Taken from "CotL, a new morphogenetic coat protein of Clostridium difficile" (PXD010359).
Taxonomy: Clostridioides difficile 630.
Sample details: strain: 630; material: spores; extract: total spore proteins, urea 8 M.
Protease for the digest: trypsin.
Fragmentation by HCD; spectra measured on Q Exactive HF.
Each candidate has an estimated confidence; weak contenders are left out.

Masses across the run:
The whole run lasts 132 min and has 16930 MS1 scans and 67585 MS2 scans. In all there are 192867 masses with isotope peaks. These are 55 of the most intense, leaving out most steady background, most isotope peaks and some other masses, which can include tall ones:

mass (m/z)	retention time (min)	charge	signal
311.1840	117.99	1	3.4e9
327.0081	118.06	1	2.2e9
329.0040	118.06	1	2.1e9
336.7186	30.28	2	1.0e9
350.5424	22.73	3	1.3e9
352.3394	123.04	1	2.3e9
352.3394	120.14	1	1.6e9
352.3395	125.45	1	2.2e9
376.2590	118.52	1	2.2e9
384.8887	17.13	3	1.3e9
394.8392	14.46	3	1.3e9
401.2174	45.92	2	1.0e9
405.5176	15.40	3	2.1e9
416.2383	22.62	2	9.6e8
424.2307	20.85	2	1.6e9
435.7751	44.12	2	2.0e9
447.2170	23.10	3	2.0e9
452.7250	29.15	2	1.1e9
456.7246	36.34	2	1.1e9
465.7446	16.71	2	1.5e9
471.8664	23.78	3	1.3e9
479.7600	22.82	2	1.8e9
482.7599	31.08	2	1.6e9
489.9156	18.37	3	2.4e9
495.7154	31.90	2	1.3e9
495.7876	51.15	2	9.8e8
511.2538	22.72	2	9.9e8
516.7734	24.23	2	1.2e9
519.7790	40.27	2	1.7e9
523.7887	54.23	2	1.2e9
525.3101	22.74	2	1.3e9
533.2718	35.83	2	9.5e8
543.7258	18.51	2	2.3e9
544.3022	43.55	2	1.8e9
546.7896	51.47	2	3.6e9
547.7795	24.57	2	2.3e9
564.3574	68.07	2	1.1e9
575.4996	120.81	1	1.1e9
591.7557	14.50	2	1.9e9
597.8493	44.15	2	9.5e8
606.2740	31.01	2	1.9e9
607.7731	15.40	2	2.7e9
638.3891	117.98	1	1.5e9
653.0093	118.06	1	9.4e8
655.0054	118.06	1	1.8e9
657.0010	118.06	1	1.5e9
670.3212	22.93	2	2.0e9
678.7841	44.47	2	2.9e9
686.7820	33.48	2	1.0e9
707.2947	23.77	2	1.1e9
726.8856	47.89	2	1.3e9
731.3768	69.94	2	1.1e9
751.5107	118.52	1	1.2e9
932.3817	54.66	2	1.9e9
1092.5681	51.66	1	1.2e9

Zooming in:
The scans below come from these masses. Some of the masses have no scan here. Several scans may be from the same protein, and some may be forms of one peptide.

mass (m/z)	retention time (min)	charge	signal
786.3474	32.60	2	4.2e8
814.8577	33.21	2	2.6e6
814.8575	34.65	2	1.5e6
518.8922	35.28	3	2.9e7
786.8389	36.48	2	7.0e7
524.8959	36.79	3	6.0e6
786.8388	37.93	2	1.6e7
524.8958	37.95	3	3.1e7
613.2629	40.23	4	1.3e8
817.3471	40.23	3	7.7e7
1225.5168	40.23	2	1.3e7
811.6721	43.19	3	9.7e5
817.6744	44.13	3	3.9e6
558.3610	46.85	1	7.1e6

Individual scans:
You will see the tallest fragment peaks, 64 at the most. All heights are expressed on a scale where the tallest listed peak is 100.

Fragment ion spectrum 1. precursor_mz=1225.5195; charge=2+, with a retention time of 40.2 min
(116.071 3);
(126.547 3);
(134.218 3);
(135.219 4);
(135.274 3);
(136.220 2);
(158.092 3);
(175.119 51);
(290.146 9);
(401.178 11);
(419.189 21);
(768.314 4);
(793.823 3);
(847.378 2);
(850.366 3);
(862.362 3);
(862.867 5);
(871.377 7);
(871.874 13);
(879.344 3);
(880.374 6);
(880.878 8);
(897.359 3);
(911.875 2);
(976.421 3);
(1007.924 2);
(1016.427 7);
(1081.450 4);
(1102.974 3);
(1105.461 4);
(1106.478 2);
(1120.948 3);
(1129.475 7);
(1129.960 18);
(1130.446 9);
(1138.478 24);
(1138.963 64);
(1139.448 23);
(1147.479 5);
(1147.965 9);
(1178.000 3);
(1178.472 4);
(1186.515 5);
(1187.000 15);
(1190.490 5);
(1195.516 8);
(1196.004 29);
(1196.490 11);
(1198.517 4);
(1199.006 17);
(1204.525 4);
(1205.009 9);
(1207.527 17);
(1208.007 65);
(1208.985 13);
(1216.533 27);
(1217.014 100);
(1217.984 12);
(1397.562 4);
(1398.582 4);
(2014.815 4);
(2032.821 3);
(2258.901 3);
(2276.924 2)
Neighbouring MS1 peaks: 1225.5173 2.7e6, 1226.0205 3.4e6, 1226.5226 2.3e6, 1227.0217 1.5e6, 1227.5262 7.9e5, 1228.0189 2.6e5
Ions assigned:
- y1, 175.12
- y2, 290.15
- y3, 419.19
- y6, 768.31
- y7, 897.36
- y13²⁺, 880.37
- b6, 847.38
- b7, 976.42
- b8, 1105.46
- b10, 1397.56
- b15²⁺, 1016.43
- b17²⁺, 1138.48
- y1-NH3, 158.09
- y3-H2O, 401.18
- y7-H2O, 879.34
- y12-NH3²⁺, 793.82
- y13-H2O²⁺, 871.38
- y13-NH3²⁺, 871.87
- b15-NH3, 2014.82
- b15-NH3²⁺, 1007.92
- b17-NH3, 2258.90
- b17-H2O²⁺, 1129.48
- b17-NH3²⁺, 1129.96
- prec-H2O²⁺, 1216.53
- prec-NH3²⁺, 1217.01
- y13²⁺+i, 880.88
Possible identities: {"WFQNDREEYEREAYDEDR": "very high"}

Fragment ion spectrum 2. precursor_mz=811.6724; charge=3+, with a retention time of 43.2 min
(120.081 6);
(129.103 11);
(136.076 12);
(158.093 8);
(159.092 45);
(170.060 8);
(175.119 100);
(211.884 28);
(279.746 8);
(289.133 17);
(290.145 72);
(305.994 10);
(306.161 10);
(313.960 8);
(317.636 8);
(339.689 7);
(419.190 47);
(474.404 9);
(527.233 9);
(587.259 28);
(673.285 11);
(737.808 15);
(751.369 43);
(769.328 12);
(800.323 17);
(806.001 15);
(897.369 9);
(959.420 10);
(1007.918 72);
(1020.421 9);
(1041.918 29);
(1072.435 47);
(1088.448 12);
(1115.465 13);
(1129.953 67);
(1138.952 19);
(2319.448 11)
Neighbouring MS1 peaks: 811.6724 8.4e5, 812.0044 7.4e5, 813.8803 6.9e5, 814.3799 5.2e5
Ions assigned:
- y1, 175.12
- y2, 290.15
- y3, 419.19
- y7, 897.37
- y8²⁺, 527.23
- y10²⁺, 673.29
- y11²⁺, 737.81
- b8, 1088.45
- b15²⁺, 1007.92
- b16²⁺, 1072.44
- b17²⁺, 1129.95
- y1-NH3, 158.09
- y16-NH3²⁺, 1041.92
- y17-NH3²⁺, 1115.47
- a2, 306.16
- prec-NH3³⁺, 806.00
- Imm-F, 120.08
- Imm-Y, 136.08
- Imm-W, 159.09
Possible identities: {"WFQN[Ammonia-loss]DREEYEREAYDEDR": "very low"}

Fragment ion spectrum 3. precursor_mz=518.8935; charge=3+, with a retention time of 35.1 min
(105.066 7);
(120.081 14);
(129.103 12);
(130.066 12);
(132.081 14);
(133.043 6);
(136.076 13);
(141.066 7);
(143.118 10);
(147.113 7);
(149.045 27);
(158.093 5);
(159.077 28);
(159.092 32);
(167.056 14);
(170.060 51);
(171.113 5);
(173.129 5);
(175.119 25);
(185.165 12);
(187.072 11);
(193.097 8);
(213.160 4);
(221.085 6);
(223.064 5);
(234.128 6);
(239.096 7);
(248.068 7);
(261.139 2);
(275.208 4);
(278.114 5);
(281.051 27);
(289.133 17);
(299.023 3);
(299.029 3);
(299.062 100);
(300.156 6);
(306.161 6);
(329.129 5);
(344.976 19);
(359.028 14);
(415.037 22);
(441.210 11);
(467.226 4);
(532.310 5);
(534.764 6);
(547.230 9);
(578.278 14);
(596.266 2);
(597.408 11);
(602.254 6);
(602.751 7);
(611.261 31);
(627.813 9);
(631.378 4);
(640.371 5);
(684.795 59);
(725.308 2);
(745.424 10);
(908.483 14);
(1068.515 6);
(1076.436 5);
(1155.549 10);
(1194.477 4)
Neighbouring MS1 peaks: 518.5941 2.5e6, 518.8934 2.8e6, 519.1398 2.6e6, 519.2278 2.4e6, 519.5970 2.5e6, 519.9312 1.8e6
Ions assigned:
- y1, 175.12
- y3, 467.23
- y4, 596.27
- y5, 725.31
- y6²⁺, 441.21
- y8²⁺, 547.23
- y9²⁺, 611.26
- y10²⁺, 684.80
- y1-NH3, 158.09
- y8-NH3, 1076.44
- y9-H2O²⁺, 602.25
- y9-NH3²⁺, 602.75
- a2, 306.16
- Imm-F, 120.08
- Imm-Y, 136.08
- Imm-W, 159.09
Possible identities: {"WFQN[Ammonia-loss]DREEYER": "moderate"}

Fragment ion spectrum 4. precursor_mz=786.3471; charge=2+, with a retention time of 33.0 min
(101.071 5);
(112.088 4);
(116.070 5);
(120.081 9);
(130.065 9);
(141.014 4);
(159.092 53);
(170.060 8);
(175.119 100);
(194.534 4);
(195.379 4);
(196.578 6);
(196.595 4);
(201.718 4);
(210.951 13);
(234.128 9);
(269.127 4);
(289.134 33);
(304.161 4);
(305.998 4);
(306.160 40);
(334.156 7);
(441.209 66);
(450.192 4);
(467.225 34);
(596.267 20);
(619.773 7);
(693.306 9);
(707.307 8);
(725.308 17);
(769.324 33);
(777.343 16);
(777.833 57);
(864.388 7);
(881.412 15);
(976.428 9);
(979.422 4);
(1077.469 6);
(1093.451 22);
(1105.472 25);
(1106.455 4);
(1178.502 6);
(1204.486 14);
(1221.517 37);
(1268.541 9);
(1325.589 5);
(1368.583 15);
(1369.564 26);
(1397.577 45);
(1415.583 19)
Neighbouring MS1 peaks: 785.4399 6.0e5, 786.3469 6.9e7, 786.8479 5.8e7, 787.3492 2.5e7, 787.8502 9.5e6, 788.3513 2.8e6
Against scan 1, the neutral mass is about 878.34 Da lighter. Shared peaks include that scan's b7, b8, b10 and y1. Moved by the same mass, divided by the ion's charge: scan 1's y13²⁺ to 441.21 (y6²⁺ here).
Ions assigned:
- y1, 175.12
- y2, 304.16
- y3, 467.23
- y4, 596.27
- y5, 725.31
- y6, 881.41
- y6²⁺, 441.21
- y9²⁺, 619.77
- y10²⁺, 693.31
- b2, 334.16
- b7, 976.43
- b8, 1105.47
- b9, 1268.54
- b10, 1397.58
- y5-H2O, 707.31
- y6-NH3, 864.39
- y8-NH3, 1093.45
- y9-NH3, 1221.52
- y10-NH3, 1368.58
- a2, 306.16
- a8, 1077.47
- prec-H2O²⁺, 777.34
- prec-NH3²⁺, 777.83
- Imm-Q, 101.07
- Imm-R-NH3, 112.09
- Imm-F, 120.08
- Imm-W, 159.09
Possible identities: {"WFQNDREEYER": "very high"}

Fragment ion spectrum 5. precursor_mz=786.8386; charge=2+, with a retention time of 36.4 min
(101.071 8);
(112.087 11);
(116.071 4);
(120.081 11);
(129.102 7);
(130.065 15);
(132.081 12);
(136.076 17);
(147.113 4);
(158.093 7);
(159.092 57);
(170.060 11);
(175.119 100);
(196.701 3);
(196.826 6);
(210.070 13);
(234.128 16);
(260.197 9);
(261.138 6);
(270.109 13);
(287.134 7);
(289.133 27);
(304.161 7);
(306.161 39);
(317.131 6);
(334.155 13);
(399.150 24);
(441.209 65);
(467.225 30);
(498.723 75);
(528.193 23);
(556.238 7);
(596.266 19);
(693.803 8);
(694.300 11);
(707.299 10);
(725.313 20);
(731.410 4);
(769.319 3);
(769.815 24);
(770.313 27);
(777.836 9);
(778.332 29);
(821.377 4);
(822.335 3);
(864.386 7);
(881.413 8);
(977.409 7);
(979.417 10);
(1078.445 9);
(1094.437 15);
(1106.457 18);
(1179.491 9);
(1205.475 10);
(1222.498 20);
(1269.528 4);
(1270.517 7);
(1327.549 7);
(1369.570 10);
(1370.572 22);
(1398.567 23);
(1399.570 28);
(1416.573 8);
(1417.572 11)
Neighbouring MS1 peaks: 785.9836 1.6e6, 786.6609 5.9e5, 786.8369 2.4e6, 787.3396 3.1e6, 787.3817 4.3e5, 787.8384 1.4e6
Compared with scan 4, this peptide measures about 0.98 Da heavier. The peaks in common include scan 4's b2, y1, y2, y3, y4, y5, y6 and y6²⁺. Moved by the same mass, divided by the ion's charge: scan 4's b7 to 977.41, b8 to 1106.46, b9 to 1269.53, b10 to 1398.57, y10²⁺ to 693.80.
Ions assigned:
- y1, 175.12
- y2, 304.16
- y3, 467.23
- y4, 596.27
- y5, 725.31
- y6, 881.41
- y6²⁺, 441.21
- y7²⁺, 498.72
- y8²⁺, 556.24
- y10²⁺, 693.80
- b2, 334.16
- b7, 977.41
- b8, 1106.46
- b9, 1269.53
- b10, 1398.57
- y1-NH3, 158.09
- y2-NH3, 287.13
- y5-H2O, 707.30
- y6-NH3, 864.39
- y7-NH3, 979.42
- y8-NH3, 1094.44
- y9-NH3, 1222.50
- y10-NH3, 1369.57
- a2, 306.16
- a10, 1370.57
- prec-H2O²⁺, 777.84
- prec-NH3²⁺, 778.33
- Imm-Q, 101.07
- Imm-R-NH3, 112.09
- Imm-F, 120.08
- Imm-Y, 136.08
- Imm-W, 159.09
- y10²⁺+i, 694.30
- b10+i, 1399.57
Possible identities: {"WFQN[Deamidated]DREEYER": "very high"}

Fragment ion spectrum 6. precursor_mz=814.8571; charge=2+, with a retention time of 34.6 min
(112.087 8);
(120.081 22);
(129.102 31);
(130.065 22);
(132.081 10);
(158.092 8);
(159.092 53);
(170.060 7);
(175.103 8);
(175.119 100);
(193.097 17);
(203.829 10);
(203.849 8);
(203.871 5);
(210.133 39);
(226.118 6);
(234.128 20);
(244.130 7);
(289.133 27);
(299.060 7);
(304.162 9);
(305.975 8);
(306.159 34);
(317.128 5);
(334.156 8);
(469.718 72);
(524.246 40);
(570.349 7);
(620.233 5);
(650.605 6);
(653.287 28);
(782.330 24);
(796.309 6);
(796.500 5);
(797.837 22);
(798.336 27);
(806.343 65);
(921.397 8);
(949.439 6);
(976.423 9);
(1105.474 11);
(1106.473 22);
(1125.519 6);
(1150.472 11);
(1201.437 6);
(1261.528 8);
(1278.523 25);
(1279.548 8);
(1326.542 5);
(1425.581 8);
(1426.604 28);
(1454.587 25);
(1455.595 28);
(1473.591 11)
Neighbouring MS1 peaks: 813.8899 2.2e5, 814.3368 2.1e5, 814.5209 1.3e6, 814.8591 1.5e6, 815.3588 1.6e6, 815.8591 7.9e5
Against scan 4, this peptide measures about 57.02 Da heavier. Recurring here: scan 4's b2, b7, b8 and y1. Shifted by that mass, divided by the ion's charge: scan 4's b10 to 1454.59, y3 to 524.25, y4 to 653.29, y5 to 782.33, y6²⁺ to 469.72.
Ions assigned:
- y1, 175.12
- y3, 524.25
- y4, 653.29
- y5, 782.33
- y6²⁺, 469.72
- b2, 334.16
- b7, 976.42
- b8, 1105.47
- b10, 1454.59
- y1-NH3, 158.09
- y6-NH3, 921.40
- y8-NH3, 1150.47
- y9-NH3, 1278.52
- y10-NH3, 1425.58
- a2, 306.16
- a10, 1426.60
- prec-NH3²⁺, 806.34
- Imm-R-NH3, 112.09
- Imm-F, 120.08
- Imm-W, 159.09
- b10+i, 1455.60
Possible identities: {"WFQNDREEYE[Carbamidomethyl]R": "moderate"}

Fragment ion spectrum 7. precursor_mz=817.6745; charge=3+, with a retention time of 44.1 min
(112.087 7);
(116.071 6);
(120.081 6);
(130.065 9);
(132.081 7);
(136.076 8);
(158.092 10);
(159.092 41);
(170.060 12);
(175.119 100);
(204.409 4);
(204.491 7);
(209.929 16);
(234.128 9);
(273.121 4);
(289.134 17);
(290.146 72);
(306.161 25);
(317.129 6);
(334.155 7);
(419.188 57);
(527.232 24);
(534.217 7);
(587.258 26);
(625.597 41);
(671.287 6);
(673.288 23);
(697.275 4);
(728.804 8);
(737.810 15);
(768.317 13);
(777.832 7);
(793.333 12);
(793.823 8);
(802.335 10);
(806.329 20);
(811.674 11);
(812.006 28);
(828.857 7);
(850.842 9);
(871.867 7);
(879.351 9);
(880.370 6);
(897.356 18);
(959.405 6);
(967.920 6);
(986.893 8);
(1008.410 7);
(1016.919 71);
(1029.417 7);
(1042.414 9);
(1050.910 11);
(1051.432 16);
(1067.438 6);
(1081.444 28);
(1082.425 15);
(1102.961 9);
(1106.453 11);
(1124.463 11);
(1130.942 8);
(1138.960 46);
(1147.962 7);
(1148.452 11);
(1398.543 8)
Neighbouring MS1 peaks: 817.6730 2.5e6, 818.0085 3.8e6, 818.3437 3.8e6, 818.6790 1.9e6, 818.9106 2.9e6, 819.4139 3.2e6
Against scan 1, the neutral mass is about 0.98 Da heavier. Recurring here: scan 1's y1, y2, y3, y6, y7 and y13²⁺. Shifted by that mass, divided by the ion's charge: scan 1's b8 to 1106.45, b10 to 1398.54, b15²⁺ to 1016.92, b17²⁺ to 1138.96.
Ions assigned:
- y1, 175.12
- y2, 290.15
- y3, 419.19
- y4, 534.22
- y5, 697.28
- y6, 768.32
- y7, 897.36
- y8²⁺, 527.23
- y10²⁺, 673.29
- y11²⁺, 737.81
- y12²⁺, 802.34
- y13²⁺, 880.37
- b2, 334.16
- b8, 1106.45
- b10, 1398.54
- b11²⁺, 777.83
- b14²⁺, 959.41
- b15²⁺, 1016.92
- b16²⁺, 1081.44
- b17²⁺, 1138.96
- y1-NH3, 158.09
- y2-NH3, 273.12
- y7-H2O, 879.35
- y11-H2O²⁺, 728.80
- y12-H2O²⁺, 793.33
- y12-NH3²⁺, 793.82
- y13-NH3²⁺, 871.87
- y15-NH3²⁺, 986.89
- y16-NH3²⁺, 1050.91
- y17-NH3²⁺, 1124.46
- b15-NH3²⁺, 1008.41
- a2, 306.16
- prec-H2O³⁺, 811.67
- prec-NH3³⁺, 812.01
- Imm-R-NH3, 112.09
- Imm-F, 120.08
- Imm-Y, 136.08
- Imm-W, 159.09
Possible identities: {"WFQN[Deamidated]DREEYEREAYDEDR": "low", "WFQ[Deamidated]NDREEYEREAYDEDR": "low"}
The peaks do not settle the modification site.

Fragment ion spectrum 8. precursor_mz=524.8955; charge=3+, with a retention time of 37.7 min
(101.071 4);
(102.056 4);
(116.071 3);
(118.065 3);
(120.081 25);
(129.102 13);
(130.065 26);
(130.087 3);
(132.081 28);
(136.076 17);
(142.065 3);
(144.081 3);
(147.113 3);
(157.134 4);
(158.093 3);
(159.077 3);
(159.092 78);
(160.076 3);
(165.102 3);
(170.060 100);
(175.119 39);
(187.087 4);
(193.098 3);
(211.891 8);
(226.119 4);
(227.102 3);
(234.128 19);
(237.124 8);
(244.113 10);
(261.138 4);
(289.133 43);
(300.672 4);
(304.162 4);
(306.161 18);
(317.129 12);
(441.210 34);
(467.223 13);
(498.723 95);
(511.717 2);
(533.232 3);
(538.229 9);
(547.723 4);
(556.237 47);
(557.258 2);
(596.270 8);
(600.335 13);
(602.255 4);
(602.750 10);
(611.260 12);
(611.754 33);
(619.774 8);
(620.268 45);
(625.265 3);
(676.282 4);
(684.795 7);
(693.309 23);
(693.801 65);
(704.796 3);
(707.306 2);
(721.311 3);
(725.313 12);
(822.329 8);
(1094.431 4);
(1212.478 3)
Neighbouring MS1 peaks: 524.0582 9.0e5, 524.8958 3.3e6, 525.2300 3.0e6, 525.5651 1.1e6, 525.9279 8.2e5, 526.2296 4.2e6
Same neutral mass as scan 5, at another charge. Shared peaks include that scan's y2, y3, y4, y5, y6²⁺, y7²⁺, y8²⁺ and y10²⁺.
Ions assigned:
- y1, 175.12
- y2, 304.16
- y3, 467.22
- y4, 596.27
- y5, 725.31
- y6²⁺, 441.21
- y7²⁺, 498.72
- y8²⁺, 556.24
- y9²⁺, 620.27
- y10²⁺, 693.80
- y1-NH3, 158.09
- y5-H2O, 707.31
- y8-NH3²⁺, 547.72
- y9-H2O²⁺, 611.26
- y9-NH3²⁺, 611.75
- y10-H2O²⁺, 684.80
- a2, 306.16
- Imm-Q, 101.07
- Imm-E, 102.06
- Imm-F, 120.08
- Imm-Y, 136.08
- Imm-W, 159.09
Possible identities: {"WFQN[Deamidated]DREEYER": "very high"}

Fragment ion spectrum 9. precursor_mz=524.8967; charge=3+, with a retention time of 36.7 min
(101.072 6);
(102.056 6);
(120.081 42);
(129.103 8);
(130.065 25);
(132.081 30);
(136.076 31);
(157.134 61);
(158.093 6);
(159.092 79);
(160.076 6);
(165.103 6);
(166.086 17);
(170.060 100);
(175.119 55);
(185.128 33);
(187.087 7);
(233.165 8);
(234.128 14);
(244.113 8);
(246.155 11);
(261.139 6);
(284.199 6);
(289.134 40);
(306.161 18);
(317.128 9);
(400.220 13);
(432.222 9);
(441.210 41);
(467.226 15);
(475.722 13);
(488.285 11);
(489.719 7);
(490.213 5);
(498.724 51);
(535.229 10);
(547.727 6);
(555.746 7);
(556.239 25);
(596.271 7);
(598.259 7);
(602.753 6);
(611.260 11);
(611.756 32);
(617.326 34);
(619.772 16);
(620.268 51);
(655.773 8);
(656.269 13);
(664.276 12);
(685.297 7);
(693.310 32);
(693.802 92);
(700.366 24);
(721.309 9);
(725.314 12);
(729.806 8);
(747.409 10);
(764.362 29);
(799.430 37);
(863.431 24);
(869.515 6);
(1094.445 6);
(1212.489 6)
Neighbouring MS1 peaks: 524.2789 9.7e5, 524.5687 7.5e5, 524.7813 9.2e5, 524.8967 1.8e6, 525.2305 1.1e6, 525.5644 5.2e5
Same precursor as scan 8. The peaks in common include that scan's y3, y4, y5, y6²⁺, y7²⁺, y8²⁺, y9²⁺ and y10²⁺.
Ions assigned:
- y1, 175.12
- y3, 467.23
- y4, 596.27
- y5, 725.31
- y6²⁺, 441.21
- y7²⁺, 498.72
- y8²⁺, 556.24
- y9²⁺, 620.27
- y10²⁺, 693.80
- y1-NH3, 158.09
- y7-H2O²⁺, 489.72
- y7-NH3²⁺, 490.21
- y8-NH3, 1094.45
- y8-NH3²⁺, 547.73
- y9-H2O²⁺, 611.26
- y9-NH3²⁺, 611.76
- y10-NH3²⁺, 685.30
- a2, 306.16
- Imm-Q, 101.07
- Imm-E, 102.06
- Imm-F, 120.08
- Imm-Y, 136.08
- Imm-W, 159.09
Possible identities: {"WFQN[Deamidated]DREEYER": "very high"}

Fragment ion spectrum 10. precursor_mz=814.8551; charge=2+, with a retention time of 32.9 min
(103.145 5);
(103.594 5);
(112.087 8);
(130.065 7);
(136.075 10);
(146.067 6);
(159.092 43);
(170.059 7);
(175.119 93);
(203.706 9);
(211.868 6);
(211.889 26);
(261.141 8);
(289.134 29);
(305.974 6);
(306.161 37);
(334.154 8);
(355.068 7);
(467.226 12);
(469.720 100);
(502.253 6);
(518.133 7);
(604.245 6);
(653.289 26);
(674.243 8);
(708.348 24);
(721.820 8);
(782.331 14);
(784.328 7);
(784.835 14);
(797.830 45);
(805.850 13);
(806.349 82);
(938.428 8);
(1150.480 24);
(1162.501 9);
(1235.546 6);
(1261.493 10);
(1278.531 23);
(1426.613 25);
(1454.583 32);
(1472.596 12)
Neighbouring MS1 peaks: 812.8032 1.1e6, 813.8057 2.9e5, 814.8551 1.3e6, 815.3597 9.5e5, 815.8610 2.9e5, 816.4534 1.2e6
Compared with scan 4, the neutral mass is about 57.02 Da heavier. Shared peaks include that scan's b2, y1 and y3. Shifted by that mass: scan 4's b8 to 1162.50, b10 to 1454.58, y4 to 653.29, y5 to 782.33, y6 to 938.43.
Ions assigned:
- y1, 175.12
- y3, 467.23
- y4, 653.29
- y5, 782.33
- y6, 938.43
- y6²⁺, 469.72
- y10²⁺, 721.82
- b2, 334.15
- b8, 1162.50
- b10, 1454.58
- y8-NH3, 1150.48
- y9-NH3, 1278.53
- a2, 306.16
- prec-H2O²⁺, 805.85
- prec-NH3²⁺, 806.35
- Imm-R-NH3, 112.09
- Imm-Y, 136.08
- Imm-W, 159.09
Possible identities: {"WFQNDREE[Carbamidomethyl]YER": "moderate"}

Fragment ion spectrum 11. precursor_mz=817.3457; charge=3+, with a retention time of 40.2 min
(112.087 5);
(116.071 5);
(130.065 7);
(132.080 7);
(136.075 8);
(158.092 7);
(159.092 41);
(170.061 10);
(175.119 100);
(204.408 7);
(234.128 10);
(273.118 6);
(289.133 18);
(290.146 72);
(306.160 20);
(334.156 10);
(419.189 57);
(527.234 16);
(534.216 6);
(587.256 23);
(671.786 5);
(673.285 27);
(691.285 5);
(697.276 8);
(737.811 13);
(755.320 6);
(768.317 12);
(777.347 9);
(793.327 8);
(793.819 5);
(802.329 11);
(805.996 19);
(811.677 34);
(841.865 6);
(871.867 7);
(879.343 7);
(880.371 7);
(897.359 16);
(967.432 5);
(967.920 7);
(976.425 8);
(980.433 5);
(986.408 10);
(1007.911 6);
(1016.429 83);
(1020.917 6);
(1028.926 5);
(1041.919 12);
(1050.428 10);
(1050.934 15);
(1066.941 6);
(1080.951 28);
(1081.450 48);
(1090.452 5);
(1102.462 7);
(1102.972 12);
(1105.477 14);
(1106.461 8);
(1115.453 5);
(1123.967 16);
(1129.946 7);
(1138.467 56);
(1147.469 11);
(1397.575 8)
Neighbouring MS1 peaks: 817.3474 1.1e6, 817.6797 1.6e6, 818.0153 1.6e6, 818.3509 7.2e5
The same neutral mass as scan 1, at another charge and at about the same time. The peaks in common include scan 1's b15²⁺, b17²⁺, y1, y2, y3, y6, y7 and y13²⁺.
Ions assigned:
- y1, 175.12
- y2, 290.15
- y3, 419.19
- y4, 534.22
- y5, 697.28
- y6, 768.32
- y7, 897.36
- y8²⁺, 527.23
- y10²⁺, 673.29
- y11²⁺, 737.81
- y12²⁺, 802.33
- y13²⁺, 880.37
- y17³⁺, 755.32
- b2, 334.16
- b5, 691.29
- b7, 976.43
- b8, 1105.48
- b10, 1397.58
- b11²⁺, 777.35
- b12²⁺, 841.87
- b15²⁺, 1016.43
- b16²⁺, 1080.95
- b17²⁺, 1138.47
- y1-NH3, 158.09
- y2-NH3, 273.12
- y7-H2O, 879.34
- y12-H2O²⁺, 793.33
- y12-NH3²⁺, 793.82
- y13-NH3²⁺, 871.87
- y15-NH3²⁺, 986.41
- y16-NH3²⁺, 1050.43
- y17-NH3²⁺, 1123.97
- b15-NH3²⁺, 1007.91
- b17-NH3²⁺, 1129.95
- a2, 306.16
- prec-NH3³⁺, 811.68
- Imm-R-NH3, 112.09
- Imm-Y, 136.08
- Imm-W, 159.09
- y16-NH3²⁺+i, 1050.93
- b16²⁺+i, 1081.45
Possible identities: {"WFQNDREEYEREAYDEDR": "very high"}

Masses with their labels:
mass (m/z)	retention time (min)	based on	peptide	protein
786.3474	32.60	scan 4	WFQNDREEYER	Uncharacterized protein (Q186D6)
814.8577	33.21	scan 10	WFQNDREE[Carbamidomethyl]YER (uncertain)	Uncharacterized protein (Q186D6), if the peptide is right
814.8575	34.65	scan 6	WFQNDREEYE[Carbamidomethyl]R (uncertain)	Uncharacterized protein (Q186D6), if the peptide is right
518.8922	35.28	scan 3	WFQN[Ammonia-loss]DREEYER (uncertain)	Uncharacterized protein (Q186D6), if the peptide is right
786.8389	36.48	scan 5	WFQN[Deamidated]DREEYER	Uncharacterized protein (Q186D6)
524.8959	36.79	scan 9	WFQN[Deamidated]DREEYER	Uncharacterized protein (Q186D6)
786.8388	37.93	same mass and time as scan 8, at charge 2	WFQN[Deamidated]DREEYER	Uncharacterized protein (Q186D6)
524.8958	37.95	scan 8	WFQN[Deamidated]DREEYER	Uncharacterized protein (Q186D6)
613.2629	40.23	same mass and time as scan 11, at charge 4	WFQNDREEYEREAYDEDR	Uncharacterized protein (Q186D6)
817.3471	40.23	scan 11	WFQNDREEYEREAYDEDR	Uncharacterized protein (Q186D6)
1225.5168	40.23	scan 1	WFQNDREEYEREAYDEDR	Uncharacterized protein (Q186D6)
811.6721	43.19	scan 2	WFQN[Ammonia-loss]DREEYEREAYDEDR (only a guess)	Uncharacterized protein (Q186D6), if the peptide is right
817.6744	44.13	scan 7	WFQN[Deamidated]DREEYEREAYDEDR (site uncertain)	Uncharacterized protein (Q186D6)
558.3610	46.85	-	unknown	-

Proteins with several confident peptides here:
- Scans 1, 4, 5, 7, 8, 9 and 11: 2 peptides of Uncharacterized protein (CD630_15810, Q186D6). These scans cover residues 21-38 of its 160 residues. Scans 2, 3, 6 and 10 may belong here too.